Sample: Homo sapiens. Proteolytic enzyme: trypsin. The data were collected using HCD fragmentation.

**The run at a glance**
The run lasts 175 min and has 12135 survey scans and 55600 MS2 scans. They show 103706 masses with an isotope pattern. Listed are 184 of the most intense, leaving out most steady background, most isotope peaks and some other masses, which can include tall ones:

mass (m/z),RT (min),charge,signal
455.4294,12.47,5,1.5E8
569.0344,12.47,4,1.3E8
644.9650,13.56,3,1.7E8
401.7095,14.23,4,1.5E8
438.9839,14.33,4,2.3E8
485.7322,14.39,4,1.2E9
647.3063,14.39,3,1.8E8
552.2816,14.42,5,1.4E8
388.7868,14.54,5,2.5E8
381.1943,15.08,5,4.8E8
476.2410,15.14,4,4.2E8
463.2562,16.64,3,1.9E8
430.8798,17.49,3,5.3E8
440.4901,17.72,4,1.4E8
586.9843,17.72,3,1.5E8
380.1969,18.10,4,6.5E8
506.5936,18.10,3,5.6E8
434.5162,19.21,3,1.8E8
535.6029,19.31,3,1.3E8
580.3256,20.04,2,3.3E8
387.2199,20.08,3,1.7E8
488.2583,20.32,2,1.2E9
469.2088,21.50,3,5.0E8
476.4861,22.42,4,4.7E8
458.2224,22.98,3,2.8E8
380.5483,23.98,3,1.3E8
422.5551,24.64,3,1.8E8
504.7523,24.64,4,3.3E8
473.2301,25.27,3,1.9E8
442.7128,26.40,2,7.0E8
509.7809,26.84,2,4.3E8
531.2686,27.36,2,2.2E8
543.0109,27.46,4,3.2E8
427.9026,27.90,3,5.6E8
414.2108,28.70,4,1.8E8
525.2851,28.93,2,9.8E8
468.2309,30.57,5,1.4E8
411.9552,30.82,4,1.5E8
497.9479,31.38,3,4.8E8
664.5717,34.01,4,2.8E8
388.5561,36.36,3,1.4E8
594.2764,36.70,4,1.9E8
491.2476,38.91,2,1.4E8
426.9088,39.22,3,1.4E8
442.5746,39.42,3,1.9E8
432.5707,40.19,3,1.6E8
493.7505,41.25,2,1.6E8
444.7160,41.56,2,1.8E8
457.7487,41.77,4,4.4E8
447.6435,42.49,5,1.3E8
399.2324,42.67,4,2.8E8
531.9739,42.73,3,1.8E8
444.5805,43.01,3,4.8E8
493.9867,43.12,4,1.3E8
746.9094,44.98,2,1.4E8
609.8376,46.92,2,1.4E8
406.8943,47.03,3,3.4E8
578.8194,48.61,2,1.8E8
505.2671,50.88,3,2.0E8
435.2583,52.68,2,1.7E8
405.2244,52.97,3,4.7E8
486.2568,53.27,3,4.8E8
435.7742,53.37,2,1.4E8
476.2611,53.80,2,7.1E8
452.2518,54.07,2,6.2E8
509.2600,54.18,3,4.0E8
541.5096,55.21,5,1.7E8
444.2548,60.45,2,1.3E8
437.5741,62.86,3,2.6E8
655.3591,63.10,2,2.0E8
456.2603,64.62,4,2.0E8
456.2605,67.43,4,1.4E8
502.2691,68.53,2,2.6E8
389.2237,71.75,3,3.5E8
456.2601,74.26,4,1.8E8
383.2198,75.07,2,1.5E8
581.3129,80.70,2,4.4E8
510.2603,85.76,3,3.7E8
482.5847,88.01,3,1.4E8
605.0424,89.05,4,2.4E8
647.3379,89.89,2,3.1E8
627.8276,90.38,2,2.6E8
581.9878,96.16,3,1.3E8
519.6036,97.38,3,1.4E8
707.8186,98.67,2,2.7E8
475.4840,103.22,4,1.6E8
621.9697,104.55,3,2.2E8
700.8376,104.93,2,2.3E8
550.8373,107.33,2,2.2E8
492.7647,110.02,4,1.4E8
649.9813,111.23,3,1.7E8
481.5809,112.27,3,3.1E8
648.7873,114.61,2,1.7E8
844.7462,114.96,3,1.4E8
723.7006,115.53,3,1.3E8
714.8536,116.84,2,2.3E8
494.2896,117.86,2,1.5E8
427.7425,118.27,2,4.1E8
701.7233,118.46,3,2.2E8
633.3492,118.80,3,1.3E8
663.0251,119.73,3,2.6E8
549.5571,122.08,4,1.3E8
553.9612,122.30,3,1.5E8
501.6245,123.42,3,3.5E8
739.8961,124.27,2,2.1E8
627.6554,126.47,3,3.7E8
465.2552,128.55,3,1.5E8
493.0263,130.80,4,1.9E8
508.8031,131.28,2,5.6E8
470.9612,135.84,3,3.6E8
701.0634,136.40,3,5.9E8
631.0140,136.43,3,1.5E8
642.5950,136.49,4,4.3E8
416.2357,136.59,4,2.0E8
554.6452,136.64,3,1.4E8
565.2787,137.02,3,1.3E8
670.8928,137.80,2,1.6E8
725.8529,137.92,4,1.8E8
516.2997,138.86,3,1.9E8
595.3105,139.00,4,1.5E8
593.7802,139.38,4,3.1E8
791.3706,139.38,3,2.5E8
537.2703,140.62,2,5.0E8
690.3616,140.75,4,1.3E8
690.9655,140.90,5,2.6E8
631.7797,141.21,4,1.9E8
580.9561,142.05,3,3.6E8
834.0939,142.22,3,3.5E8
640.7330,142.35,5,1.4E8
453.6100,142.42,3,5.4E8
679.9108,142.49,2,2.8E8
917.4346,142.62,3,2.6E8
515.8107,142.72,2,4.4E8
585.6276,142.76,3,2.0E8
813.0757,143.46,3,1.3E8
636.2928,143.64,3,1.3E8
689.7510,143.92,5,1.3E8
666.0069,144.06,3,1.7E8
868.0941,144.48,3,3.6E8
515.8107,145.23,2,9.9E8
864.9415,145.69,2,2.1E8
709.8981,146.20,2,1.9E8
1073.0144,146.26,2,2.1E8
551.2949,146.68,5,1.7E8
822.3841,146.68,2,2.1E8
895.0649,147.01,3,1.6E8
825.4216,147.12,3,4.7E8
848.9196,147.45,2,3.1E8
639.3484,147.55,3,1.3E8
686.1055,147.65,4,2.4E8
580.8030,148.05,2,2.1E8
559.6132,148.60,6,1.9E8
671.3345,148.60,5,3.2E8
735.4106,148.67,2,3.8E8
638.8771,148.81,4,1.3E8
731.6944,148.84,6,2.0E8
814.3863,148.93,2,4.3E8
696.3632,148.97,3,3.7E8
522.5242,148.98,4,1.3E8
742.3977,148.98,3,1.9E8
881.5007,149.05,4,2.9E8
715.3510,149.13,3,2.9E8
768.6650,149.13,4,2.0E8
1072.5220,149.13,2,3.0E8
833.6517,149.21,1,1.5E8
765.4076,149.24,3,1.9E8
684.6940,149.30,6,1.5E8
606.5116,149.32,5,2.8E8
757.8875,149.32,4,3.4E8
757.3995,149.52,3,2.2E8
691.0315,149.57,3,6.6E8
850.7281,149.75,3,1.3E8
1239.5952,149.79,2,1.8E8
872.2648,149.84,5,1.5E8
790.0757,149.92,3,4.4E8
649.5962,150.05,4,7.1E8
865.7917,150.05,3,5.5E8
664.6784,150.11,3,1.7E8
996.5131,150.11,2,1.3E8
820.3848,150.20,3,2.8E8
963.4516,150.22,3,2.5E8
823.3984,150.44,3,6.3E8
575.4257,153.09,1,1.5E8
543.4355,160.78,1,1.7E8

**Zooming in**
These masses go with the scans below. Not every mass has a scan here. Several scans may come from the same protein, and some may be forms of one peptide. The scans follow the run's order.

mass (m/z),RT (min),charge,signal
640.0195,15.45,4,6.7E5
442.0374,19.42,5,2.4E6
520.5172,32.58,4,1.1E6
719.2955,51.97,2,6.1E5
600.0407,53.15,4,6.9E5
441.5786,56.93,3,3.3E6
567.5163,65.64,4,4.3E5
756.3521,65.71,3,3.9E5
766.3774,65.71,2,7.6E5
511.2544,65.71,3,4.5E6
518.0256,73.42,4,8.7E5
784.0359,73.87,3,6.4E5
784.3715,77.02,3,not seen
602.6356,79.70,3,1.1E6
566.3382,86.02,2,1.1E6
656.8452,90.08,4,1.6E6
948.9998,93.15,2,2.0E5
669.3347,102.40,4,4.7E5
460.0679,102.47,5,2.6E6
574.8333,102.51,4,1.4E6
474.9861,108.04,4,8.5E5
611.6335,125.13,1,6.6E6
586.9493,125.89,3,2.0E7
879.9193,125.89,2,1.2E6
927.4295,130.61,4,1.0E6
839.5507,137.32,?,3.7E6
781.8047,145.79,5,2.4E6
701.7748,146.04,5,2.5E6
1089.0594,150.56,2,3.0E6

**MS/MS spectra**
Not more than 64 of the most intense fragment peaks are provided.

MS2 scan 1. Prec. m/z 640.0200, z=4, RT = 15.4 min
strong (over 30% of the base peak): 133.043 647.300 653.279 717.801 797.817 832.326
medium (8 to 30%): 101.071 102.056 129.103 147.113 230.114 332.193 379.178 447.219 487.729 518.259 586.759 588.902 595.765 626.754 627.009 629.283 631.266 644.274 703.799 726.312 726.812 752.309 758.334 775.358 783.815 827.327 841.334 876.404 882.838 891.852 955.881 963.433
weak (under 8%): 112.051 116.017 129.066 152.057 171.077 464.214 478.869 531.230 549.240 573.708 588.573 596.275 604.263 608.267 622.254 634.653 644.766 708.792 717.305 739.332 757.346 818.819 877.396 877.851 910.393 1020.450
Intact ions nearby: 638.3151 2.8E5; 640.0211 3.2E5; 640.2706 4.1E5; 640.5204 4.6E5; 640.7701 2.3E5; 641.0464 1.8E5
Candidate: EGLRC(cam)RSDSEDEC(cam)STQEADGQK (confident)
From: Phosphatidylinositol 4-kinase alpha (PI4KA, P42356) (or a close relative)
Marked peaks: 101.071 = imm Q, 102.056 = a1, 129.103 = y1-H2O, 133.043 = imm C(cam), 147.113 = y1, 230.114 = internal TQ, 332.193 = y3, 379.178 = y7-H2O 2+, 447.219 = y4, 478.869 = b12 3+, 487.729 = b8 2+, 518.259 = y5, 586.759 = b10-H2O 2+, 595.765 = b10 2+, 626.754 = y11 2+, 629.283 = y6-H2O, 644.274 = b11-H2O 2+, 644.766 = b11-NH3 2+, 647.300 = y6, 653.279 = b11 2+, 708.792 = b12-H2O 2+, 717.801 = b12 2+, 757.346 = y7-H2O, 758.334 = y7-NH3, 775.358 = y7, 797.817 = b13 2+, 832.326 = b14-H2O 2+, 841.334 = b14 2+, 876.404 = y8, 882.838 = b15-H2O 2+, 891.852 = b15 2+, 955.881 = b16 2+, 963.433 = y9

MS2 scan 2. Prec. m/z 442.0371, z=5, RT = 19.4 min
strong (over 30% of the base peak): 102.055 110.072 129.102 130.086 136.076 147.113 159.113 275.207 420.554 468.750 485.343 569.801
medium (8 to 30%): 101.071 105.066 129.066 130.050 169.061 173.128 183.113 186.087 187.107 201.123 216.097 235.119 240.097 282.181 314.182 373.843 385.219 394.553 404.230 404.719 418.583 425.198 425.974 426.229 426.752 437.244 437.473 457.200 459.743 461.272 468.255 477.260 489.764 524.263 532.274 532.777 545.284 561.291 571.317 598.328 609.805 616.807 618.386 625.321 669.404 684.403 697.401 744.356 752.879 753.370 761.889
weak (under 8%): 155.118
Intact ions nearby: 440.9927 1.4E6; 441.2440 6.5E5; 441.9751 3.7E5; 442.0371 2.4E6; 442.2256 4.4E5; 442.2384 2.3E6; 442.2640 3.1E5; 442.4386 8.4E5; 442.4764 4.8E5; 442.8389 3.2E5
Candidate: LSVANKAPGTEGQQQVHGEKK (fairly confident)
From: Protein lifeguard 2 (FAIM2, Q9BWQ8)
Marked peaks: 101.071 = imm Q, 102.055 = imm E, 110.072 = imm H, 129.102 = y1-H2O, 130.086 = y1-NH3, 147.113 = y1, 159.113 = internal SV-CO, 173.128 = a2, 183.113 = b2-H2O, 186.087 = internal AN, 187.107 = internal SV, 201.123 = b2, 275.207 = y2, 282.181 = b3-H2O, 314.182 = internal ANK, 385.219 = internal ANKA, 404.230 = y7-H2O 2+, 404.719 = y7-NH3 2+, 461.272 = y4, 468.255 = y8-H2O 2+, 468.750 = y8-NH3 2+, 477.260 = y8 2+, 532.777 = y9-NH3 2+, 561.291 = y10-NH3 2+, 569.801 = y10 2+, 598.328 = y5, 625.321 = y11-H2O 2+, 684.403 = b7, 697.401 = y6, 752.879 = y14-H2O 2+, 753.370 = y14-NH3 2+, 761.889 = y14 2+

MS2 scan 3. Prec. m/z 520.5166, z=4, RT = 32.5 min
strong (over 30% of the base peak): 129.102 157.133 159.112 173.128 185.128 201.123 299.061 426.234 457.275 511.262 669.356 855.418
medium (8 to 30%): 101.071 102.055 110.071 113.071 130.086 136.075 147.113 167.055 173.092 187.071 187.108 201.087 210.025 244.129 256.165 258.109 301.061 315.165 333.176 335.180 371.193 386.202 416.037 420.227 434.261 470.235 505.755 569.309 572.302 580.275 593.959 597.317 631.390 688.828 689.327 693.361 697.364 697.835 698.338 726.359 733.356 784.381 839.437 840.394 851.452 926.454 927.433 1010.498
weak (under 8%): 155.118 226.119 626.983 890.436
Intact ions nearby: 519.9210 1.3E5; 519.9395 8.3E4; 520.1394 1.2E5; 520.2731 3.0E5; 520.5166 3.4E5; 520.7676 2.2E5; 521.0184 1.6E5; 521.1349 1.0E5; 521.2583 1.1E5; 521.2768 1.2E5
Candidate: LSVAN(deam)KAPGTEGQQQVHGEK (fairly confident)
From: Protein lifeguard 2 (FAIM2, Q9BWQ8)
Marked peaks: 101.071 = imm Q, 102.055 = imm E, 110.071 = imm H, 129.102 = y1-H2O, 130.086 = y1-NH3, 147.113 = y1, 173.128 = a2, 201.123 = b2, 226.119 = internal APG, 315.165 = y3-H2O, 333.176 = y3, 386.202 = internal AN(deam)KA, 470.235 = y4, 505.755 = y9 2+, 569.309 = y5, 593.959 = y17 3+, 597.317 = b6-NH3, 626.983 = y18 3+, 688.828 = y13-H2O 2+, 689.327 = y13-NH3 2+, 697.364 = y6, 697.835 = y13 2+, 698.338 = y13 2+ isotope, 733.356 = y14 2+, 890.436 = y17 2+, 1010.498 = y9

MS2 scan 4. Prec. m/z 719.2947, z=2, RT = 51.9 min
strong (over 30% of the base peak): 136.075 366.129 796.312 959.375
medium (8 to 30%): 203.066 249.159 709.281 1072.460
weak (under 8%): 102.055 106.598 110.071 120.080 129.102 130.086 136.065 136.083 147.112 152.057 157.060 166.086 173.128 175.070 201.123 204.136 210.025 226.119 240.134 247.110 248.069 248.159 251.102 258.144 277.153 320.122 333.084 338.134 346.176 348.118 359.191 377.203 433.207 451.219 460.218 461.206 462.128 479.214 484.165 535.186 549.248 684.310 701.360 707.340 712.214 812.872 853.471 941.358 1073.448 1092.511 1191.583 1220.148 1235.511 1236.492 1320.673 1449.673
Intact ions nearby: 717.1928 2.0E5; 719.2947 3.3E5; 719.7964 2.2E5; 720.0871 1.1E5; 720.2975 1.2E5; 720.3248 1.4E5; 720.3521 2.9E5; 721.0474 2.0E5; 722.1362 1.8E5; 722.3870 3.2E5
Candidate: SDYLYSC(cam)GDETK (confident)
From: Sprouty-related, EVH1 domain-containing protein 1 (SPRED1, Q7Z699)
Marked peaks: 102.055 = imm E, 129.102 = y1-H2O, 130.086 = y1-NH3, 136.075 = imm Y, 147.112 = y1, 175.070 = a2, 203.066 = b2, 248.069 = internal SC(cam), 248.159 = y2, 249.159 = internal YL-CO, 251.102 = internal YS, 277.153 = internal YL, 333.084 = internal C(cam)GD, 338.134 = a3, 348.118 = b3-H2O, 359.191 = y3-H2O, 366.129 = b3, 377.203 = y3, 451.219 = a4, 461.206 = b4-H2O, 462.128 = internal C(cam)GDE, 479.214 = b4, 549.248 = y5, 709.281 = y6, 796.312 = y7, 941.358 = y8-H2O, 959.375 = y8, 1072.460 = y9, 1235.511 = y10

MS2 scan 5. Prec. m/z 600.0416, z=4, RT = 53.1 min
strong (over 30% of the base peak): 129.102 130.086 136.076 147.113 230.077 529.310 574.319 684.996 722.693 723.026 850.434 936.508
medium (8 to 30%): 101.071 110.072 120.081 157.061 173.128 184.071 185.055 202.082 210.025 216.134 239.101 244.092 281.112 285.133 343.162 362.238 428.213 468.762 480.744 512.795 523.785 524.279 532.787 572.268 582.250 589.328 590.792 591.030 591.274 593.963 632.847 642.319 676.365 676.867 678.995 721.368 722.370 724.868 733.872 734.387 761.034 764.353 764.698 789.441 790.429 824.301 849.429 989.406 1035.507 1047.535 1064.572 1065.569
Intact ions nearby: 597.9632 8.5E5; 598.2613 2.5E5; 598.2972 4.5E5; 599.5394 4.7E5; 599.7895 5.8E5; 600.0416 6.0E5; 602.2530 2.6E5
Candidate: NDLERDDADSSIQFSKPDSKK selected as M+2 (confident)
From: Sprouty-related, EVH1 domain-containing protein 1 (SPRED1, Q7Z699)
Marked peaks: 101.071 = imm Q, 120.081 = imm F, 129.102 = y1-H2O, 130.086 = y1-NH3, 147.113 = y1, 202.082 = a2, 216.134 = internal SK, 230.077 = b2, 343.162 = b3, 362.238 = y3, 428.213 = internal SKPD, 468.762 = y8 2+, 523.785 = y9-H2O 2+, 524.279 = y9-NH3 2+, 532.787 = y9 2+, 574.319 = y5, 589.328 = y10 2+, 632.847 = y11 2+, 676.365 = y12 2+, 676.867 = y12 2+ isotope, 684.996 = y18 3+, 722.693 = y19 3+, 723.026 = y19 3+ isotope, 724.868 = y13-H2O 2+, 733.872 = y13 2+, 761.034 = y20 3+, 789.441 = y7, 936.508 = y8, 1047.535 = y9-NH3, 1064.572 = y9, 1065.569 = y9 isotope

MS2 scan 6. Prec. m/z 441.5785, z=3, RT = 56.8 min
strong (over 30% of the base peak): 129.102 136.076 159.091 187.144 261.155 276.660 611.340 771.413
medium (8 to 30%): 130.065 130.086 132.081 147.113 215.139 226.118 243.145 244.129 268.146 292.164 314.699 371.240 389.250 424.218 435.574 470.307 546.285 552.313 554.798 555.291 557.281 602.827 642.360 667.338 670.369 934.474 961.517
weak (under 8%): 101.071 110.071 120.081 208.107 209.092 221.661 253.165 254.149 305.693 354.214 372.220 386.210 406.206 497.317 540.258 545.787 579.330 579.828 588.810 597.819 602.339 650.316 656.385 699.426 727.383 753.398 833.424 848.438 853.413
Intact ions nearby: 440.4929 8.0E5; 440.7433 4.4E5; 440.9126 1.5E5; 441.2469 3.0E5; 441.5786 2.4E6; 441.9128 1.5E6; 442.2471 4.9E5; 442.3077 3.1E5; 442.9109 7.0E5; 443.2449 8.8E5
Candidate: TLRVWDYKNK (confident)
From: Platelet-activating factor acetylhydrolase IB subunit beta (PAFAH1B1, P43034)
Marked peaks: 129.102 = y1-H2O, 130.086 = y1-NH3, 136.076 = imm Y, 147.113 = y1, 159.091 = imm W, 187.144 = a2, 215.139 = b2, 243.145 = y2-H2O, 244.129 = y2-NH3, 261.155 = y2, 268.146 = y4-NH3 2+, 276.660 = y4 2+, 292.164 = internal YK, 354.214 = b3-NH3, 371.240 = b3, 372.220 = y3-NH3, 386.210 = b6 2+, 389.250 = y3, 406.206 = internal YKN, 435.574 = parent-H2O 3+, 470.307 = b4, 545.787 = y8-H2O 2+, 546.285 = y8-NH3 2+, 552.313 = y4, 554.798 = y8 2+, 557.281 = internal RVWD, 588.810 = b9 2+, 602.339 = y9-H2O 2+, 602.827 = y9-NH3 2+, 611.340 = y9 2+, 650.316 = y5-NH3, 656.385 = b5, 667.338 = y5, 753.398 = b6-H2O, 771.413 = b6, 853.413 = y6, 934.474 = b7

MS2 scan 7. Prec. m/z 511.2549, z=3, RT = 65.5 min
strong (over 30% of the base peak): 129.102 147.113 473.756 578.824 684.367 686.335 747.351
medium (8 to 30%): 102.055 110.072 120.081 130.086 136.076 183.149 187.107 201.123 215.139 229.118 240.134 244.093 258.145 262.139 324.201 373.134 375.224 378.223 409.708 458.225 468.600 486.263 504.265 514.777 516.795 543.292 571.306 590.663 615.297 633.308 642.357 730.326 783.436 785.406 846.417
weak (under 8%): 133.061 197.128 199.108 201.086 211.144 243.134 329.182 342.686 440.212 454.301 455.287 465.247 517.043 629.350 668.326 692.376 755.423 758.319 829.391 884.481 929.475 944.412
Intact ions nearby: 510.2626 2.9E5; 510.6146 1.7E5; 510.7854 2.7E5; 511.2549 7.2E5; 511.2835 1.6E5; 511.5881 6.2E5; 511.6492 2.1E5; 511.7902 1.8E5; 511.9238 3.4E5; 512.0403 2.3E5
Candidate: KEAELDVNEELDK (confident)
From: Platelet-activating factor acetylhydrolase IB subunit beta (PAFAH1B1, P43034)
Marked peaks: 102.055 = imm E, 129.102 = y1-H2O, 130.086 = y1-NH3, 147.113 = y1, 201.086 = internal EA, 201.123 = internal LD-CO, 215.139 = internal EL-CO, 229.118 = internal LD, 240.134 = b2-H2O, 243.134 = internal EL, 244.093 = internal NE, 258.145 = b2, 262.139 = y2, 329.182 = b3, 373.134 = internal NEE, 375.224 = y3, 440.212 = b4-H2O, 458.225 = b4, 504.265 = y4, 571.306 = b5, 615.297 = y5-H2O, 633.308 = y5, 668.326 = b6-H2O, 686.335 = b6, 730.326 = y6-NH3, 747.351 = y6, 785.406 = b7, 829.391 = y7-NH3, 846.417 = y7, 944.412 = y8-NH3

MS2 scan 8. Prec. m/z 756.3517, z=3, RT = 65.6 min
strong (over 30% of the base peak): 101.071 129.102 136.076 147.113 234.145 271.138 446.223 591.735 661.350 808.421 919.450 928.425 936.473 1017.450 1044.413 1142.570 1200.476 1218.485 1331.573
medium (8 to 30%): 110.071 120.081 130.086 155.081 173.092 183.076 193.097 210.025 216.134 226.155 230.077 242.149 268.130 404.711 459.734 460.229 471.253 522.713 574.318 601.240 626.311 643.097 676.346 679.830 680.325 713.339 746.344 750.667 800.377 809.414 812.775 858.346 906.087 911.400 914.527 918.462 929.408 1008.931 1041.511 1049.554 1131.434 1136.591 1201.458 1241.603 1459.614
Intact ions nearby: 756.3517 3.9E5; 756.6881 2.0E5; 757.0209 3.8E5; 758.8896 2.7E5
Candidate: NDLERDDADSSIQFSKPDSK (confident)
From: Sprouty-related, EVH1 domain-containing protein 1 (SPRED1, Q7Z699)
Marked peaks: 101.071 = imm Q, 120.081 = imm F, 129.102 = y1-H2O, 130.086 = y1-NH3, 147.113 = y1, 216.134 = y2-H2O, 226.155 = internal KP, 230.077 = b2, 234.145 = y2, 242.149 = internal IQ, 404.711 = y7 2+, 446.223 = y4, 459.734 = y8-H2O 2+, 460.229 = y8-NH3 2+, 522.713 = b9 2+, 574.318 = y5, 601.240 = b11-NH3 2+, 661.350 = y6, 750.667 = parent-NH3 3+, 808.421 = y7, 858.346 = b7, 911.400 = b16 2+, 918.462 = y8-H2O, 919.450 = y8-NH3, 929.408 = b8, 936.473 = y8, 1008.931 = b18-NH3 2+, 1017.450 = b18 2+, 1044.413 = b9, 1049.554 = y9, 1131.434 = b10, 1136.591 = y10, 1200.476 = b11-H2O, 1201.458 = b11-NH3, 1218.485 = b11, 1331.573 = b12, 1459.614 = b13

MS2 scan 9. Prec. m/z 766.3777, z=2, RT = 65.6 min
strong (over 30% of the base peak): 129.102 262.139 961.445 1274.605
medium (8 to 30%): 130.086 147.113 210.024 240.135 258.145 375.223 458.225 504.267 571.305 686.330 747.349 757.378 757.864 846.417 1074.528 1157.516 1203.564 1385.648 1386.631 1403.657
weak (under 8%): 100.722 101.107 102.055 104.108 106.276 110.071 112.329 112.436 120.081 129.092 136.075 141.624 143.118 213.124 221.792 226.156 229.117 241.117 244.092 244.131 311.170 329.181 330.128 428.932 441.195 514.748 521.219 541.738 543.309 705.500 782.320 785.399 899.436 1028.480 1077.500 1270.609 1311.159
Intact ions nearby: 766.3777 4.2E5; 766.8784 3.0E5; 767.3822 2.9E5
The same neutral mass as scan 7, at another charge and at about the same time. Recurring here: that scan's b6, b7, y1, y2, y3, y4, y6 and y7.
Candidate: KEAELDVNEELDK (confident)
From: Platelet-activating factor acetylhydrolase IB subunit beta (PAFAH1B1, P43034)
Marked peaks: 101.107 = a1, 102.055 = imm E, 129.102 = y1-H2O, 130.086 = y1-NH3, 147.113 = y1, 229.117 = internal LD, 240.135 = b2-H2O, 241.117 = b2-NH3, 244.092 = internal NE, 244.131 = y2-H2O, 258.145 = b2, 262.139 = y2, 311.170 = b3-H2O, 329.181 = b3, 330.128 = internal EAE, 375.223 = y3, 441.195 = b4-NH3, 458.225 = b4, 504.267 = y4, 514.748 = b9 2+, 543.309 = a5, 571.305 = b5, 686.330 = b6, 747.349 = y6, 757.378 = parent-H2O 2+, 757.864 = parent-NH3 2+, 785.399 = b7, 846.417 = y7, 899.436 = b8, 961.445 = y8, 1028.480 = b9, 1074.528 = y9, 1157.516 = b10, 1203.564 = y10, 1270.609 = b11, 1274.605 = y11, 1385.648 = b12, 1386.631 = y12-NH3, 1403.657 = y12

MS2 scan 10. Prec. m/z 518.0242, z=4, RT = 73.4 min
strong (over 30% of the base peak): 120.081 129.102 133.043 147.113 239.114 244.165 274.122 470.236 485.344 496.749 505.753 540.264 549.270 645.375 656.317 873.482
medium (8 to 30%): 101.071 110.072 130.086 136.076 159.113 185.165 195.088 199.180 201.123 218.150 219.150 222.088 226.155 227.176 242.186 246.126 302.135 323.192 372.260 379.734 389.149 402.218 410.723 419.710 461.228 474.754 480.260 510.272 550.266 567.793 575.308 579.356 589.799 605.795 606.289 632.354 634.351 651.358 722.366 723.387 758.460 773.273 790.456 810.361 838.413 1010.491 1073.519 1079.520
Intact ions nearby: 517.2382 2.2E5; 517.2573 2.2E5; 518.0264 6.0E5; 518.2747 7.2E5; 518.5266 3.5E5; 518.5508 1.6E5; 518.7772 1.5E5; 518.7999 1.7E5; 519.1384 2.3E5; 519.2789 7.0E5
Candidate: THQRSLDTASVDLC(cam)IKPK (confident)
From: Trimethyllysine dioxygenase, mitochondrial (TMLHE, Q9NVH6)
Marked peaks: 101.071 = imm Q, 110.072 = imm H, 129.102 = y1-H2O, 130.086 = y1-NH3, 133.043 = imm C(cam), 147.113 = y1, 201.123 = internal SL, 226.155 = y2-H2O, 239.114 = b2, 242.186 = internal IK, 244.165 = y2, 246.126 = internal LC(cam)-CO, 274.122 = internal LC(cam), 302.135 = internal SVD, 323.192 = y5 2+, 372.260 = y3, 379.734 = y6 2+, 389.149 = internal DLC(cam), 402.218 = internal C(cam)IK, 419.710 = b7 2+, 461.228 = b8-H2O 2+, 470.236 = b8 2+, 485.344 = y4, 496.749 = b9-H2O 2+, 505.753 = b9 2+, 540.264 = b10-H2O 2+, 549.270 = b10 2+, 589.799 = b11-H2O 2+, 645.375 = y5, 656.317 = b12 2+, 723.387 = b6, 758.460 = y6, 838.413 = b7, 873.482 = y7, 1010.491 = b9, 1079.520 = b10-H2O

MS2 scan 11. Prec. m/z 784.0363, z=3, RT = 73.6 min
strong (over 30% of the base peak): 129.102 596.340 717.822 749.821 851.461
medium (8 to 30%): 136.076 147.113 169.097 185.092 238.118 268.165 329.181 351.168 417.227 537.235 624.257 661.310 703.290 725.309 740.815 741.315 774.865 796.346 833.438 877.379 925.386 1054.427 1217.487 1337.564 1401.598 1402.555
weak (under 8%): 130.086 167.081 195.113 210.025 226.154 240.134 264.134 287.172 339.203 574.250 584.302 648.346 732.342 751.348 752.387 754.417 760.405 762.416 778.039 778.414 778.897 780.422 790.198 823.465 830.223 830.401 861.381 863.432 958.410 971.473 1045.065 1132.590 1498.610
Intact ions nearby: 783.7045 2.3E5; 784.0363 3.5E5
Candidate: KEAPAVPSAPPSYEEATSGEGM(ox)K selected as M+1 (confident)
From: Protein lifeguard 2 (FAIM2, Q9BWQ8)
Marked peaks: 129.102 = y1-H2O, 130.086 = y1-NH3, 136.076 = imm Y, 147.113 = y1, 167.081 = internal PS-H2O, 169.097 = internal AP, 185.092 = internal PS, 195.113 = internal PP, 240.134 = b2-H2O, 268.165 = internal PAV, 287.172 = y3-CH4SO, 329.181 = b3, 339.203 = internal APAV, 351.168 = y3, 417.227 = b9-H2O 2+, 537.235 = y5, 574.250 = internal PPSYE, 596.340 = b6, 624.257 = y6, 648.346 = b13 2+, 661.310 = y7-CH4SO, 703.290 = internal PPSYEE, 717.822 = y14-CH4SO 2+, 725.309 = y7, 740.815 = y14-H2O 2+, 741.315 = y14-NH3 2+, 749.821 = y14 2+, 762.416 = b8-H2O, 778.039 = parent-NH3 3+, 780.422 = b8, 796.346 = y8, 823.465 = a9, 833.438 = b9-H2O, 851.461 = b9, 863.432 = b17 2+, 877.379 = y17 2+, 925.386 = y9, 1054.427 = y10, 1132.590 = b12, 1217.487 = y11, 1401.598 = y13, 1498.610 = y14

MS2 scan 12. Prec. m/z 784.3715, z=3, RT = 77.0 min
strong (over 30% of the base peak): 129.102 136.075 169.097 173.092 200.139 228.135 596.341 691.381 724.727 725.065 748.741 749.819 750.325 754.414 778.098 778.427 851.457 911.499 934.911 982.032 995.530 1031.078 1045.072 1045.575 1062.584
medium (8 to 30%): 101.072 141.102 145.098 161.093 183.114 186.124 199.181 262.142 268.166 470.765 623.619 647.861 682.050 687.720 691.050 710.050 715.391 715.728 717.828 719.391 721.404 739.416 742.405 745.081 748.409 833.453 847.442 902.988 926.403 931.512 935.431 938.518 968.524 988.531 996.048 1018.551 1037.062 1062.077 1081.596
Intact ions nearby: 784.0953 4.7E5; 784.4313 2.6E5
Candidate: KEAPAVPSAPPSYEEATSGEGM(ox)K selected as M+2 (tentative); KEAPAVPSAP(ox)PSYEEATSGEGMK selected as M+2 (doubtful); KEAPAVPSAPP(ox)SYEEATSGEGMK selected as M+2 (doubtful)
Same sequence; the site is what is uncertain.
From: Protein lifeguard 2 (FAIM2, Q9BWQ8), if the peptide is right
Marked peaks (top candidate): 129.102 = y1-H2O, 136.075 = imm Y, 596.341 = b6, 749.819 = y14 2+, 750.325 = y14 2+ isotope, 833.453 = b9-H2O, 851.457 = b9, 935.431 = b19 2+, 1045.575 = b11

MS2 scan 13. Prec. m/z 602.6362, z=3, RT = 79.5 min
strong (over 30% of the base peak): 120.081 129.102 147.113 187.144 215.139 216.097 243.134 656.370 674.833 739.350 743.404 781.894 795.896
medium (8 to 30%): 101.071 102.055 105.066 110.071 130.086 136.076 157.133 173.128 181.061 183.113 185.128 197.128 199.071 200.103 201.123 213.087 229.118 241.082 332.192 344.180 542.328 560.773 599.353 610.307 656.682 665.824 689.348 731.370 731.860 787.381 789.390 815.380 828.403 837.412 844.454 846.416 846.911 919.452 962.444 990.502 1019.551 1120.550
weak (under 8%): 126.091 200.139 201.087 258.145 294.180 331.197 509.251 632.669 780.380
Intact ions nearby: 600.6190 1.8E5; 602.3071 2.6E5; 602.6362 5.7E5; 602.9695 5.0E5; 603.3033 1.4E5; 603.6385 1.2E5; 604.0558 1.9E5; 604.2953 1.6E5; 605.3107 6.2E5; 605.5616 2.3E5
Candidate: LN(deam)EAKEEFTSGGPLGQK (confident)
From: Platelet-activating factor acetylhydrolase IB subunit beta (PAFAH1B1, P43034)
Marked peaks: 101.071 = imm Q, 102.055 = imm E, 120.081 = imm F, 129.102 = y1-H2O, 130.086 = y1-NH3, 147.113 = y1, 201.123 = a2, 229.118 = b2, 258.145 = y2-NH3, 332.192 = y3, 542.328 = y5, 599.353 = y6, 656.370 = y7, 689.348 = y13 2+, 743.404 = y8, 780.380 = y15-H2O 2+, 787.381 = a7, 789.390 = y15 2+, 815.380 = b7, 844.454 = y9, 846.911 = y16 2+, 962.444 = b8, 1120.550 = y11

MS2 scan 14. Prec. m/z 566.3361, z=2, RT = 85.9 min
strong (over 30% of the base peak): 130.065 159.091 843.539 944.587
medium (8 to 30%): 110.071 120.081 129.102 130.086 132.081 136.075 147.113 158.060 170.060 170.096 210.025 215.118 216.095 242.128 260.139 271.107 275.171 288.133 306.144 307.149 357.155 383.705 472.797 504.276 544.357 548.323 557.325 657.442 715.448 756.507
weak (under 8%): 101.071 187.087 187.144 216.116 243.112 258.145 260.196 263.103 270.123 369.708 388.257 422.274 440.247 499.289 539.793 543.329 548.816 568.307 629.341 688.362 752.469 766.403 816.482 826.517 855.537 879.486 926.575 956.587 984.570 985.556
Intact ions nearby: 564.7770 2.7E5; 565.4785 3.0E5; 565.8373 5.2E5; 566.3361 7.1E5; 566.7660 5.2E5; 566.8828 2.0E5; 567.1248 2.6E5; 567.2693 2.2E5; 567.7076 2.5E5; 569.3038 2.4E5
Candidate: WTSVIRLQK selected as M+1 (confident)
From: Platelet-activating factor acetylhydrolase IB subunit beta (PAFAH1B1, P43034)
Marked peaks: 101.071 = imm Q, 129.102 = y1-H2O, 130.086 = y1-NH3, 147.113 = y1, 159.091 = imm W, 258.145 = y2-NH3, 260.139 = a2, 270.123 = b2-H2O, 275.171 = y2, 288.133 = b2, 357.155 = b3-H2O, 388.257 = y3, 422.274 = y7 2+, 472.797 = y8 2+, 544.357 = y4, 557.325 = parent-NH3 2+, 657.442 = y5, 756.507 = y6, 826.517 = y7-NH3, 843.539 = y7, 926.575 = y8-H2O, 944.587 = y8, 984.570 = b8

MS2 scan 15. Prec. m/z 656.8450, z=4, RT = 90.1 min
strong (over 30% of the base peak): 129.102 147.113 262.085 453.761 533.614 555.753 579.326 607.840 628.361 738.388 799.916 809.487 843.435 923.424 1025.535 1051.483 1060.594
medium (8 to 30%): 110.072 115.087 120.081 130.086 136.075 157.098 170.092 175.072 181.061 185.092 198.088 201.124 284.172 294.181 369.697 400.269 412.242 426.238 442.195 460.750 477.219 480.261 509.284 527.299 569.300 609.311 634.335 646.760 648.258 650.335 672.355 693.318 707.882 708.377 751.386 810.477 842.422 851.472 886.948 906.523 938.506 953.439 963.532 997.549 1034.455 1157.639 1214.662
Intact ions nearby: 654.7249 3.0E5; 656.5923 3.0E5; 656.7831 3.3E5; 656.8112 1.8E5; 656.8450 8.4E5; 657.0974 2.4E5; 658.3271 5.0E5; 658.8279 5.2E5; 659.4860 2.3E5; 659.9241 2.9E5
Candidate: AADRLPNLSSPSAEGPPGPPSGPAPRK selected as M+1 (confident)
From: Target of Myb1 membrane trafficking protein (TOM1, O60784)
Marked peaks: 115.087 = a2, 129.102 = y1-H2O, 130.086 = y1-NH3, 147.113 = y1, 157.098 = internal SP-CO, 175.072 = internal SS, 185.092 = internal SP, 201.124 = internal LS, 369.697 = b7 2+, 400.269 = y3, 426.238 = b8 2+, 442.195 = internal PSAEG, 453.761 = y9 2+, 460.750 = b9-H2O 2+, 509.284 = b5-H2O, 527.299 = b5, 533.614 = y17 3+, 579.326 = y12 2+, 607.840 = y13 2+, 672.355 = y14 2+, 707.882 = y15 2+, 738.388 = b7, 751.386 = y16 2+, 799.916 = y17 2+, 843.435 = y18 2+, 851.472 = b8, 886.948 = y19 2+, 906.523 = y9, 938.506 = b9, 963.532 = y10, 1025.535 = b10, 1060.594 = y11, 1157.639 = y12, 1214.662 = y13

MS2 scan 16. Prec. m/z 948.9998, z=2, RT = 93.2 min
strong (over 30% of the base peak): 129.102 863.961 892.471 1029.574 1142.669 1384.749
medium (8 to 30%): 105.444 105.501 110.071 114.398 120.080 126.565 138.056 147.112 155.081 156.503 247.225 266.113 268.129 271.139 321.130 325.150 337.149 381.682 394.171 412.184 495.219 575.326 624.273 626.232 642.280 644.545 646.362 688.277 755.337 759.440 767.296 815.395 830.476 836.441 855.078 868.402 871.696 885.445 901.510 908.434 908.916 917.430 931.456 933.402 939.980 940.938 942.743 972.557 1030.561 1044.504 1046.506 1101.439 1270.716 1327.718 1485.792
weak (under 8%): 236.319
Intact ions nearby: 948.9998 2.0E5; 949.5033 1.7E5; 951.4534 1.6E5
Candidate: (ac)-AGPGSTGGQIGAAALAGGARSK (confident)
From: Leucine-zipper-like transcriptional regulator 1 (LZTR1, Q8N653)
Marked peaks: 129.102 = y1-H2O, 147.112 = y1, 155.081 = internal GP, 268.129 = b3, 271.139 = internal GAAA, 325.150 = b4, 394.171 = b5-H2O, 412.184 = b5, 495.219 = b6-H2O, 575.326 = y6, 646.362 = y7, 755.337 = b9, 759.440 = y8, 830.476 = y9, 863.961 = y20 2+, 868.402 = b10, 892.471 = y21 2+, 901.510 = y10, 939.980 = parent-H2O 2+, 972.557 = y11, 1029.574 = y12, 1142.669 = y13, 1270.716 = y14, 1327.718 = y15, 1384.749 = y16, 1485.792 = y17

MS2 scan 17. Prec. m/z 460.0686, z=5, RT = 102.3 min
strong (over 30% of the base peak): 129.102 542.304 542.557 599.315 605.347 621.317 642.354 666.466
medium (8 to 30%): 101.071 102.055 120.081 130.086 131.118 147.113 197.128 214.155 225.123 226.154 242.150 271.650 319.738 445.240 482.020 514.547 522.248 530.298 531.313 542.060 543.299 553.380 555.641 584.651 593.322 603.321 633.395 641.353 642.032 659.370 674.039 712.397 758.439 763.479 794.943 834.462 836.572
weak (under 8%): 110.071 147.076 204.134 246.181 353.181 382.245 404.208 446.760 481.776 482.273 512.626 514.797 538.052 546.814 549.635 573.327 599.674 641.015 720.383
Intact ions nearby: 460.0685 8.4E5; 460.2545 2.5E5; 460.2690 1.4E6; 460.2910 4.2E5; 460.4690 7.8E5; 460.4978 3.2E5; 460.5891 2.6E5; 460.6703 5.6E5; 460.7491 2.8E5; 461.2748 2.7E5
Candidate: LQLQPKPRSGAVEETFRIVK (fairly confident)
From: Hydroxysteroid dehydrogenase-like protein 2 (HSDL2, Q6YN16)
Marked peaks: 101.071 = imm Q, 102.055 = imm E, 120.081 = imm F, 129.102 = y1-H2O, 130.086 = y1-NH3, 147.113 = y1, 214.155 = a2, 225.123 = b2-NH3, 242.150 = b2, 246.181 = y2, 382.245 = y6 2+, 530.298 = y14 3+, 605.347 = y16 3+, 763.479 = y6, 794.943 = y14 2+
Probable co-eluting peptide: LLRAVILGPPGSGK/3 at m/z 459.96, with 204.134 = y2, 445.240 = y5, 553.380 = b5, 599.315 = y7, 666.466 = b6, 712.397 = y8, 836.572 = b8

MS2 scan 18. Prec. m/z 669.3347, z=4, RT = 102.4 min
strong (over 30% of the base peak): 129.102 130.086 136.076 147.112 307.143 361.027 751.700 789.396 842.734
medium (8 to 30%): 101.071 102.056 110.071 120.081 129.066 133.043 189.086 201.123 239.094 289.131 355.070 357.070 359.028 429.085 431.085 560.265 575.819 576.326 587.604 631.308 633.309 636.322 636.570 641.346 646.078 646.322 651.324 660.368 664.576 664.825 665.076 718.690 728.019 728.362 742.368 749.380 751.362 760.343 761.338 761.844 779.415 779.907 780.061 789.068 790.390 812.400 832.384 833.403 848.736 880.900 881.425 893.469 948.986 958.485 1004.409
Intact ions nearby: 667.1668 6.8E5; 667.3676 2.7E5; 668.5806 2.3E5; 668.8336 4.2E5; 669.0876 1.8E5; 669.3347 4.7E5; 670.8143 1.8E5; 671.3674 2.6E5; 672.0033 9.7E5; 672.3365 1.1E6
Candidate: KDSTQAEEDLSEQEQNQLNVLKK (fairly confident)
From: Nitric oxide-associated protein 1 (NOA1, Q8NC60)
Marked peaks: 101.071 = imm Q, 102.056 = imm E, 129.102 = y1-H2O, 130.086 = y1-NH3, 147.112 = y1, 560.265 = b5, 631.308 = b6, 664.825 = parent-H2O 4+, 665.076 = parent-NH3 4+, 760.343 = b7, 779.415 = y13 2+, 893.469 = y15 2+, 948.986 = y16-H2O 2+, 1004.409 = b9

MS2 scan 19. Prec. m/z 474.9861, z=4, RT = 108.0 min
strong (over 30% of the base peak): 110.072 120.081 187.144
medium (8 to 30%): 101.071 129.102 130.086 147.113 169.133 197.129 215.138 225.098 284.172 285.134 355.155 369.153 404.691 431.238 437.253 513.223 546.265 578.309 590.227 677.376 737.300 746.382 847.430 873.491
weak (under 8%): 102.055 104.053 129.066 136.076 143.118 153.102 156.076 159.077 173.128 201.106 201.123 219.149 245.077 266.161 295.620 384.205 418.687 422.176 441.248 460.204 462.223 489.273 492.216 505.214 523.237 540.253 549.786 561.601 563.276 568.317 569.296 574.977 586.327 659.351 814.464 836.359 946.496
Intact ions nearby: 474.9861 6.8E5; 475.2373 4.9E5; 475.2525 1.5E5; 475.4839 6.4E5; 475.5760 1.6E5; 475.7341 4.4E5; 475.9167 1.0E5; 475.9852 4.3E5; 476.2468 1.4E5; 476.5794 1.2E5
Candidate: TLN(deam)AHEHFVTSLDFHK (fairly confident)
From: Platelet-activating factor acetylhydrolase IB subunit beta (PAFAH1B1, P43034)
Marked peaks: 102.055 = imm E, 110.072 = imm H, 120.081 = imm F, 129.102 = y1-H2O, 130.086 = y1-NH3, 147.113 = y1, 173.128 = internal VT-CO, 187.144 = a2, 197.129 = b2-H2O, 201.123 = internal VT, 215.138 = b2, 266.161 = y2-H2O, 284.172 = y2, 285.134 = internal HF, 384.205 = internal HFV, 431.238 = y3, 546.265 = y4, 561.601 = y14 3+, 659.351 = y5, 746.382 = y6, 847.430 = y7, 946.496 = y8

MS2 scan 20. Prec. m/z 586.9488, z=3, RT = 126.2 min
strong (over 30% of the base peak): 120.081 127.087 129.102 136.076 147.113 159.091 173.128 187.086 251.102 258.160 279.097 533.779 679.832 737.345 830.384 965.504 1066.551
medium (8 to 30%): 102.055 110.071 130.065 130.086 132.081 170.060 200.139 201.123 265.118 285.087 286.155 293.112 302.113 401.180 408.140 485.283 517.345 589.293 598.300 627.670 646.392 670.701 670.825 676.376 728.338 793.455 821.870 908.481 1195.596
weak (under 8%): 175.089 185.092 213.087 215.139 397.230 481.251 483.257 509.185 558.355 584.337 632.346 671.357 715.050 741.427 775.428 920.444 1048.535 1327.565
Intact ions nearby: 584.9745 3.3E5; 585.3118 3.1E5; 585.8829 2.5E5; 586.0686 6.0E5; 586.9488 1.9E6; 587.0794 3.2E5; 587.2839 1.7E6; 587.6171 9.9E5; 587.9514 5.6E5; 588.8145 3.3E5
Candidate: VWDYETGDFERTLK (confident)
From: Platelet-activating factor acetylhydrolase IB subunit beta (PAFAH1B1, P43034)
Marked peaks: 102.055 = imm E, 120.081 = imm F, 129.102 = y1-H2O, 130.086 = y1-NH3, 136.076 = imm Y, 147.113 = y1, 159.091 = imm W, 215.139 = internal TL, 251.102 = internal DY-CO, 258.160 = a2, 265.118 = internal YE-CO, 279.097 = internal DY, 286.155 = b2, 293.112 = internal YE, 302.113 = internal WD, 397.230 = y6 2+, 401.180 = b3, 408.140 = internal DYE, 483.257 = y8 2+, 509.185 = internal DYET, 517.345 = y4, 533.779 = y9 2+, 589.293 = y10-H2O 2+, 598.300 = y10 2+, 646.392 = y5, 670.825 = y11-H2O 2+, 679.832 = y11 2+, 728.338 = y12-H2O 2+, 737.345 = y12 2+, 793.455 = y6, 821.870 = y13-NH3 2+, 830.384 = y13 2+, 908.481 = y7, 965.504 = y8, 1048.535 = y9-H2O, 1066.551 = y9, 1195.596 = y10

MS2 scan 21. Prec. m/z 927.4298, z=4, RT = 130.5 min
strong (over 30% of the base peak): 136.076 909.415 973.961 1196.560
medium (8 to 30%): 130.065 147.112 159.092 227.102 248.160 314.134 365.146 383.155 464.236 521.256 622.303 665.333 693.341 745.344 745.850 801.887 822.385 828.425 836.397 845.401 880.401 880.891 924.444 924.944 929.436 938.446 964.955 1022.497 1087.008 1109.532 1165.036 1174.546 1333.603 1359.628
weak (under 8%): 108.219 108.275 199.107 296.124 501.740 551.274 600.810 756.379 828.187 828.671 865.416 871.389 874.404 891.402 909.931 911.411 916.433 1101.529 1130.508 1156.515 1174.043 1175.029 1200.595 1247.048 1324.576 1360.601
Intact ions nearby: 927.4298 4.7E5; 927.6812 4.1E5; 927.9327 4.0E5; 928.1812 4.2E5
Candidate: AELREHEHVVEC(cam)ISWAPESSYSSISEATGSETK selected as M+1 (confident)
From: Platelet-activating factor acetylhydrolase IB subunit beta (PAFAH1B1, P43034)
Marked peaks: 136.076 = imm Y, 147.112 = y1, 159.092 = imm W, 199.107 = internal PE-CO, 227.102 = internal PE, 248.160 = y2, 296.124 = internal PES-H2O, 314.134 = internal PES, 464.236 = y4, 501.740 = b8 2+, 521.256 = y5, 551.274 = b9 2+, 600.810 = b10 2+, 622.303 = y6, 665.333 = b11 2+, 693.341 = y7, 745.344 = b12 2+, 745.850 = b12 2+ isotope, 801.887 = b13 2+, 822.385 = y8, 836.397 = b14-H2O 2+, 845.401 = b14 2+, 865.416 = b7, 871.389 = y17-H2O 2+, 880.401 = y17 2+, 891.402 = y9-H2O, 909.415 = y9, 929.436 = b15-H2O 2+, 938.446 = b15 2+, 964.955 = b16-H2O 2+, 973.961 = b16 2+, 1022.497 = y10, 1087.008 = b18 2+, 1101.529 = b9, 1109.532 = y11, 1165.036 = b20-H2O 2+, 1174.043 = b20 2+, 1174.546 = b20 2+ isotope, 1196.560 = y12, 1247.048 = b21-NH3 2+, 1333.603 = b23-H2O 2+, 1359.628 = y13

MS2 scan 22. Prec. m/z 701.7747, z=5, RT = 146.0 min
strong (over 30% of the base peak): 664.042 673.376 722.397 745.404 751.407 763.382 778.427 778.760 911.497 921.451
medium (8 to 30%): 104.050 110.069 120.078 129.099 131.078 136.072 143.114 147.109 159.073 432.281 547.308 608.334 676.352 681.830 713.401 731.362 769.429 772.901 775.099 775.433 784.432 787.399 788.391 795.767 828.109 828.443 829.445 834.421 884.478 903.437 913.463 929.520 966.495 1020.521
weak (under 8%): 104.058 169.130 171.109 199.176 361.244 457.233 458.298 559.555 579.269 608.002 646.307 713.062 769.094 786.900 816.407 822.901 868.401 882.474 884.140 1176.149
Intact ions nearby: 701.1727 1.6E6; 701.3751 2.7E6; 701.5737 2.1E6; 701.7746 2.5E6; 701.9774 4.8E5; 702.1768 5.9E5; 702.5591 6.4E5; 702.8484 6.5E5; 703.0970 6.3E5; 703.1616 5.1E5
Candidate: YALSGHRSPVTRVIFHPVFSVMVSASEDATIK selected as M+3 (fairly confident)
From: Platelet-activating factor acetylhydrolase IB subunit beta (PAFAH1B1, P43034)
Marked peaks: 361.244 = y3, 432.281 = y4, 547.308 = y5, 608.002 = b16 3+, 608.334 = b16 3+ isotope, 673.376 = b18 3+, 676.352 = y6, 722.397 = b19 3+, 751.407 = b20 3+, 763.382 = y7, 769.429 = b14 2+, 784.432 = b21 3+, 816.407 = y8-H2O, 828.109 = b22 3+, 828.443 = b22 3+ isotope, 834.421 = y8, 903.437 = y9-H2O, 911.497 = b16 2+, 921.451 = y9, 1020.521 = y10, 1176.149 = b21 2+

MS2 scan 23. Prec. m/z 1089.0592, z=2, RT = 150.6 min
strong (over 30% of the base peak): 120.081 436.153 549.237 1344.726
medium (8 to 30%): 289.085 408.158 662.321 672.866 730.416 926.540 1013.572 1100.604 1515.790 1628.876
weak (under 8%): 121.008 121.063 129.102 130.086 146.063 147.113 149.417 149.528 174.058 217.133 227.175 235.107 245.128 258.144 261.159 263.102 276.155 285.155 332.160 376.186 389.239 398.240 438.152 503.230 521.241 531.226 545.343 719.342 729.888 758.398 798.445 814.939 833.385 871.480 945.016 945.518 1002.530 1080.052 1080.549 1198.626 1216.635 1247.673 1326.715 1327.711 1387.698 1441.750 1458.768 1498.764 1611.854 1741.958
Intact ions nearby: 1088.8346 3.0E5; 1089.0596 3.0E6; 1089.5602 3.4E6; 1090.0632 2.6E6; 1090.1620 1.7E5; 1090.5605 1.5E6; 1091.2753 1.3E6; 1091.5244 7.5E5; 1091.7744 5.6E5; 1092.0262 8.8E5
Candidate: (ac)-MDFLLGNPFSSPVGQRIEK (confident)
From: Target of Myb1 membrane trafficking protein (TOM1, O60784)
Marked peaks: 120.081 = imm F, 129.102 = y1-H2O, 130.086 = y1-NH3, 146.063 = a1, 147.113 = y1, 174.058 = b1, 217.133 = internal PF-CO, 227.175 = internal LL, 235.107 = internal FS, 245.128 = internal PF, 258.144 = y2-H2O, 261.159 = internal FL, 263.102 = internal DF, 276.155 = y2, 285.155 = internal LGN, 289.085 = b2, 332.160 = internal PFS, 376.186 = internal DFL, 389.239 = y3, 398.240 = internal LLGN, 408.158 = a3, 436.153 = b3, 521.241 = a4, 531.226 = b4-H2O, 545.343 = y4, 549.237 = b4, 662.321 = b5, 672.866 = y12 2+, 719.342 = b6, 729.888 = y13 2+, 730.416 = y6, 758.398 = y14 2+, 814.939 = y15 2+, 833.385 = b7, 871.480 = y16 2+, 926.540 = y8, 945.016 = y17 2+, 945.518 = y17 2+ isotope, 1002.530 = y18 2+, 1013.572 = y9, 1080.052 = parent-H2O 2+, 1080.549 = parent-NH3 2+, 1100.604 = y10, 1247.673 = y11, 1326.715 = y12-H2O, 1344.726 = y12, 1441.750 = y13-NH3, 1458.768 = y13, 1498.764 = y14-NH3, 1515.790 = y14, 1611.854 = y15-NH3, 1628.876 = y15, 1741.958 = y16

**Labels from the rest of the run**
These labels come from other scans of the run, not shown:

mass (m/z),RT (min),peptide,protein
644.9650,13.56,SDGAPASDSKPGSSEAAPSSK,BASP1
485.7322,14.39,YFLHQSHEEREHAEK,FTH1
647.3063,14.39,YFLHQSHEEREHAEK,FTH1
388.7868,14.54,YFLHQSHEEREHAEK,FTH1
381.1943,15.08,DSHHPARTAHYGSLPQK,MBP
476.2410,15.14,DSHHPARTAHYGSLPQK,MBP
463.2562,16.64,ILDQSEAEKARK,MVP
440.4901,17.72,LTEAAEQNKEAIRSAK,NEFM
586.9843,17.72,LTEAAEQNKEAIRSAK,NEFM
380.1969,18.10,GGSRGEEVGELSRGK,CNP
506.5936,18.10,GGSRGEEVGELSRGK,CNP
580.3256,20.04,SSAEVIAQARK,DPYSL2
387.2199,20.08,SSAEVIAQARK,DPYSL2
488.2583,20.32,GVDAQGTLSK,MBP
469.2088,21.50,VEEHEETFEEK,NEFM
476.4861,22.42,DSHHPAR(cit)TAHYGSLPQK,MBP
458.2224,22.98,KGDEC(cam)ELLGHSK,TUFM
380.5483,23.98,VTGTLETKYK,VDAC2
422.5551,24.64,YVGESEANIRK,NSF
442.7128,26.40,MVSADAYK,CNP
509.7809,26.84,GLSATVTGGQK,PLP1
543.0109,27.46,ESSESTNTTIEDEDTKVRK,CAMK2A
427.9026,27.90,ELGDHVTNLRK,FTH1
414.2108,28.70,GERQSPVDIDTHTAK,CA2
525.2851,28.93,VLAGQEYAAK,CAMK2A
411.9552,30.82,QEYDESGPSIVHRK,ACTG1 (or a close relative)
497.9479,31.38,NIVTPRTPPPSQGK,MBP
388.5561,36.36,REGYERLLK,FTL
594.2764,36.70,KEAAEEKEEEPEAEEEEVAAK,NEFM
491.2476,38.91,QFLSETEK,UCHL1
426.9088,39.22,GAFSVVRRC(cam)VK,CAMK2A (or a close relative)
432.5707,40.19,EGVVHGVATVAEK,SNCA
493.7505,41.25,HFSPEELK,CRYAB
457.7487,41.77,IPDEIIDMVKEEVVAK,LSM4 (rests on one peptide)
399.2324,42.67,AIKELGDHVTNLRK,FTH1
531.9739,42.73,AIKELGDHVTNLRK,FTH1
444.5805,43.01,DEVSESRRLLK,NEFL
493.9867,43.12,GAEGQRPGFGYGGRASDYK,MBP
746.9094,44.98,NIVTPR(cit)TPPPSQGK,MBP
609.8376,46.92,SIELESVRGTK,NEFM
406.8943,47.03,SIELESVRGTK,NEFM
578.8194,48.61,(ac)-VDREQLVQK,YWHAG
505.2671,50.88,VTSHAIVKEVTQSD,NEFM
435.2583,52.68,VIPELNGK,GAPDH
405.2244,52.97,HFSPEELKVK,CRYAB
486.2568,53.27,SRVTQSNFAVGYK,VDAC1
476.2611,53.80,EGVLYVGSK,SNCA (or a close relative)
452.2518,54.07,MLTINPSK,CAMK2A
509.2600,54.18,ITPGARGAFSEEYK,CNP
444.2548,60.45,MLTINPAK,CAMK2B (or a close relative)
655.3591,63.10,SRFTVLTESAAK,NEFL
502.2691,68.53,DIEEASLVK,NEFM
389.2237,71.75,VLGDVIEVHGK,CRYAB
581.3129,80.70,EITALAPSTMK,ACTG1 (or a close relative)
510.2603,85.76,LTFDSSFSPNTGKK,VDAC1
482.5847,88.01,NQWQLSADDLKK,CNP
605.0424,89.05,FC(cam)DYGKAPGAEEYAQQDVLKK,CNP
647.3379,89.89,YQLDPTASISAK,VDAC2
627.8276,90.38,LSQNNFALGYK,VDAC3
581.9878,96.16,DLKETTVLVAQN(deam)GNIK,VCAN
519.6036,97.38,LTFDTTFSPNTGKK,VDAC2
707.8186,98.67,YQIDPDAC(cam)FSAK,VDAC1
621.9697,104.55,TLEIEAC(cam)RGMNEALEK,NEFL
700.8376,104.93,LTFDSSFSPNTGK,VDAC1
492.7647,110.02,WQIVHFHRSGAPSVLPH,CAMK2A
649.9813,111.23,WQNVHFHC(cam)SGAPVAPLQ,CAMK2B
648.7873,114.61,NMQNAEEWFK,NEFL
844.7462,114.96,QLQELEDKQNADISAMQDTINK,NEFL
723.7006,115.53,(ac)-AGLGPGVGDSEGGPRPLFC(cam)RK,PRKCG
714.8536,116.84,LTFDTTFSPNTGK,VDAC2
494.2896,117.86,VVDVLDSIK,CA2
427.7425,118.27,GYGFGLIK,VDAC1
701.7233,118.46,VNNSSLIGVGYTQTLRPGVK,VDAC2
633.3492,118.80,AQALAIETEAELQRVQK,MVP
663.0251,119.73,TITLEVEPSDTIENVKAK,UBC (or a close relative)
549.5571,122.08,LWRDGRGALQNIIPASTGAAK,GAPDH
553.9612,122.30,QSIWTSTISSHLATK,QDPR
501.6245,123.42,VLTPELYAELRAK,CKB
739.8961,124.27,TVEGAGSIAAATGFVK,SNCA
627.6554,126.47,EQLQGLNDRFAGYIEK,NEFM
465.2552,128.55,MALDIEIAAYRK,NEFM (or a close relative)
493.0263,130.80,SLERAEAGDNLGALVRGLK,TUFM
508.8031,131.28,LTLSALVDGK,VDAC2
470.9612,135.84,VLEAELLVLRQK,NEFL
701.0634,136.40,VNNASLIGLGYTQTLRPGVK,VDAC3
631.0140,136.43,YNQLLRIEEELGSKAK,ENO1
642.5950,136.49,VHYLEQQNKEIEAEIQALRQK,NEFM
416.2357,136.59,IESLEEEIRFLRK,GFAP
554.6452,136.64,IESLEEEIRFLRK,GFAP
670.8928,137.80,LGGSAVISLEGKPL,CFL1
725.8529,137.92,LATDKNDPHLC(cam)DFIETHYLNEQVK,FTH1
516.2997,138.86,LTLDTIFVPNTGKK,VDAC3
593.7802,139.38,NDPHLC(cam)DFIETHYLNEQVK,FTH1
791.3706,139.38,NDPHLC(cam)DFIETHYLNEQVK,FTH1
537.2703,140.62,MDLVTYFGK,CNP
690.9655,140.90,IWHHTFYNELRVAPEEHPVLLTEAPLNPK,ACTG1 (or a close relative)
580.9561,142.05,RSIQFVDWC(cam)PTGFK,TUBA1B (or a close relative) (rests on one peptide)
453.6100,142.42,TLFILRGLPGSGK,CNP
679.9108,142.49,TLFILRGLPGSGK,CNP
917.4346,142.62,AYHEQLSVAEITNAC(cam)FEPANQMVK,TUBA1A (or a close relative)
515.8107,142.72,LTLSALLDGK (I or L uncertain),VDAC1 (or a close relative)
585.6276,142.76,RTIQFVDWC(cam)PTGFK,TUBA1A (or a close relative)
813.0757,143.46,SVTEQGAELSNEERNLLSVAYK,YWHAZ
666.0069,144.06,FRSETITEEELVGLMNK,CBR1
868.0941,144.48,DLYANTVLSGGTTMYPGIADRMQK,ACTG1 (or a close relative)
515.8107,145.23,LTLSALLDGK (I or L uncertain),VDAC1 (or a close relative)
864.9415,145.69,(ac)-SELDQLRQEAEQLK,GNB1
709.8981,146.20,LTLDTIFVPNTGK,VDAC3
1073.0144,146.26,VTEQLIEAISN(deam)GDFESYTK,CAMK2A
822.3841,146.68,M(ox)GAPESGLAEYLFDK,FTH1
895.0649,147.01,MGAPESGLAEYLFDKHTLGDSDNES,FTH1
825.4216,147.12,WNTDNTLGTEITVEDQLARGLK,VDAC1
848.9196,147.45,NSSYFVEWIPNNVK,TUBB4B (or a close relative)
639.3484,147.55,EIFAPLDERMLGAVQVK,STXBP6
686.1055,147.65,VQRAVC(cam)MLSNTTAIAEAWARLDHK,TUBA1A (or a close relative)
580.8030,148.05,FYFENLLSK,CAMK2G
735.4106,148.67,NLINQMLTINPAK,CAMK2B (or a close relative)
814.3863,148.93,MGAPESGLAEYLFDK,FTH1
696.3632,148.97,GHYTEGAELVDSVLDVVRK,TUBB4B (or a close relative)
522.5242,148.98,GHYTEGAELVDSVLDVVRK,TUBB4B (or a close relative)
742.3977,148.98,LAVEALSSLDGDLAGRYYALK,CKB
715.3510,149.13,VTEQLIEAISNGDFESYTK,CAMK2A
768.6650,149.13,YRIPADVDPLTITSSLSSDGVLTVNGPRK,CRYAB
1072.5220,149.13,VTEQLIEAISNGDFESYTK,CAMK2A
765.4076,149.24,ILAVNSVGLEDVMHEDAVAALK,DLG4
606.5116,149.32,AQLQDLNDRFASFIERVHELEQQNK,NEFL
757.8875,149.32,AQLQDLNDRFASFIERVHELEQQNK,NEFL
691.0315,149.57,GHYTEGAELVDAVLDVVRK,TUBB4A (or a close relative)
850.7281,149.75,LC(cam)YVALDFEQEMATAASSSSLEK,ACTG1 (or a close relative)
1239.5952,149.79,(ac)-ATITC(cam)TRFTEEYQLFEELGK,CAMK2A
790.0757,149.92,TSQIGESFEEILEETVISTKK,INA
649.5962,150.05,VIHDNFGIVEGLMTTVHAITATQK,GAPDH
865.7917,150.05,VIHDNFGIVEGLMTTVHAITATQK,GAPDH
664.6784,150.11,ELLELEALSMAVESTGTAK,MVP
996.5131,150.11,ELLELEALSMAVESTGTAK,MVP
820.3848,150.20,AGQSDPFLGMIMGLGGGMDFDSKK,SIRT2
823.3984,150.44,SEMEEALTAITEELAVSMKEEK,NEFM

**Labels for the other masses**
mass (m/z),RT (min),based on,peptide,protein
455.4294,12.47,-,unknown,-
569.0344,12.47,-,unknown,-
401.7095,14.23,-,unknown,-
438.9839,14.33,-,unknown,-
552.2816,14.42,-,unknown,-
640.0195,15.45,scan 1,EGLRC(cam)RSDSEDEC(cam)STQEADGQK,PI4KA (or a close relative)
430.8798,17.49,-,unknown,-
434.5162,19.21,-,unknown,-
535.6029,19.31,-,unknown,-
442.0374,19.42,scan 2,LSVANKAPGTEGQQQVHGEKK,FAIM2
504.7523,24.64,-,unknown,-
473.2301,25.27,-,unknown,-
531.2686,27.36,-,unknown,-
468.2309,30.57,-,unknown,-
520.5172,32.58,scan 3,LSVAN(deam)KAPGTEGQQQVHGEK,FAIM2
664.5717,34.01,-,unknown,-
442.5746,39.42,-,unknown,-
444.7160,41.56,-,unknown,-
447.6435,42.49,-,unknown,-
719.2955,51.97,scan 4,SDYLYSC(cam)GDETK,SPRED1
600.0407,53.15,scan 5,NDLERDDADSSIQFSKPDSKK selected as M+2,SPRED1
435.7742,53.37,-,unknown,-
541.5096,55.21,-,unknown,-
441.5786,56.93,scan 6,TLRVWDYKNK,PAFAH1B1
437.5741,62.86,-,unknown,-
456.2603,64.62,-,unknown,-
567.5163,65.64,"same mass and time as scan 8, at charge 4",NDLERDDADSSIQFSKPDSK,SPRED1
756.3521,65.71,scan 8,NDLERDDADSSIQFSKPDSK,SPRED1
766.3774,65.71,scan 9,KEAELDVNEELDK,PAFAH1B1
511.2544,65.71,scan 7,KEAELDVNEELDK,PAFAH1B1
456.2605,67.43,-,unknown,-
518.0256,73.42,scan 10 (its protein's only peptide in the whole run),THQRSLDTASVDLC(cam)IKPK,TMLHE (rests on one peptide)
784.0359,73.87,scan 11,KEAPAVPSAPPSYEEATSGEGM(ox)K selected as M+1,FAIM2
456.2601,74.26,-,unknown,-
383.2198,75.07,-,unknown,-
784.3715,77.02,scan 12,KEAPAVPSAPPSYEEATSGEGM(ox)K selected as M+2 (only a guess),"FAIM2, if the peptide is right"
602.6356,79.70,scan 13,LN(deam)EAKEEFTSGGPLGQK,PAFAH1B1
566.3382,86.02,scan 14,WTSVIRLQK selected as M+1,PAFAH1B1
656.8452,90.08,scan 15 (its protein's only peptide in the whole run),AADRLPNLSSPSAEGPPGPPSGPAPRK selected as M+1,TOM1 (rests on one peptide)
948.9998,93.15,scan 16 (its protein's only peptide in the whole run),(ac)-AGPGSTGGQIGAAALAGGARSK,LZTR1 (rests on one peptide)
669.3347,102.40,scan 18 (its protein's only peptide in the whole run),KDSTQAEEDLSEQEQNQLNVLKK,NOA1 (rests on one peptide)
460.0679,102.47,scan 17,LQLQPKPRSGAVEETFRIVK,HSDL2
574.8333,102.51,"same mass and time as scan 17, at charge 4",LQLQPKPRSGAVEETFRIVK,HSDL2
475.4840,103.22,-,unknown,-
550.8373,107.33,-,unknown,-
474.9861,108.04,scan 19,TLN(deam)AHEHFVTSLDFHK,PAFAH1B1
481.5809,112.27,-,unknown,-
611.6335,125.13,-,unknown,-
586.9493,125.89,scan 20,VWDYETGDFERTLK,PAFAH1B1
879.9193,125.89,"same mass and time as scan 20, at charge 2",VWDYETGDFERTLK,PAFAH1B1
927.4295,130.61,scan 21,AELREHEHVVEC(cam)ISWAPESSYSSISEATGSETK selected as M+1,PAFAH1B1
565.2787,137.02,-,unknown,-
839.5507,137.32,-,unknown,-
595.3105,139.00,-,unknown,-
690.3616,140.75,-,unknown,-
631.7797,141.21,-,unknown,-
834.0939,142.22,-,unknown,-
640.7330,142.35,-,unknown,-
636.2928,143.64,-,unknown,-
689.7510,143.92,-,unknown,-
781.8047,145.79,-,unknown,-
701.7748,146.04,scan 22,YALSGHRSPVTRVIFHPVFSVMVSASEDATIK selected as M+3,PAFAH1B1
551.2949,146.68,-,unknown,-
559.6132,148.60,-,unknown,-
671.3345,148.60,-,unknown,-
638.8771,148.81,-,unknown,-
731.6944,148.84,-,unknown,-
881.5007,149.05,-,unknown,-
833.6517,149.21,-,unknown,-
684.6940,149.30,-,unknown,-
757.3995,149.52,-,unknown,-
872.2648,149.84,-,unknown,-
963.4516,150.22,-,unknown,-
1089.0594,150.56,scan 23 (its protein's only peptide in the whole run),(ac)-MDFLLGNPFSSPVGQRIEK,TOM1 (rests on one peptide)
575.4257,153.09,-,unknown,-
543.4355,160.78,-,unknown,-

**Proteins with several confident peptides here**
- Scans 2, 3 and 11: 3 peptides of Protein lifeguard 2 (FAIM2, Q9BWQ8). These scans cover residues 6-48 of its 316 residues. Scan 12 may belong here too.
- Scans 4, 5 and 8: 3 peptides of Sprouty-related, EVH1 domain-containing protein 1 (SPRED1, Q7Z699). These scans cover residues 269-301 of its 444 residues.
- Scans 6, 7, 9, 13, 14, 19, 20, 21 and 22: 8 peptides of Platelet-activating factor acetylhydrolase IB subunit beta (PAFAH1B1, P43034). These scans cover residues 33-45, 55-63, 72-88, 102-147, 270-302, 361-370 and 375-390 of its 410 residues.
- Scans 15 and 23: 2 peptides of Target of Myb1 membrane trafficking protein (TOM1, O60784). These scans cover residues 1-19 and 453-479 of its 492 residues.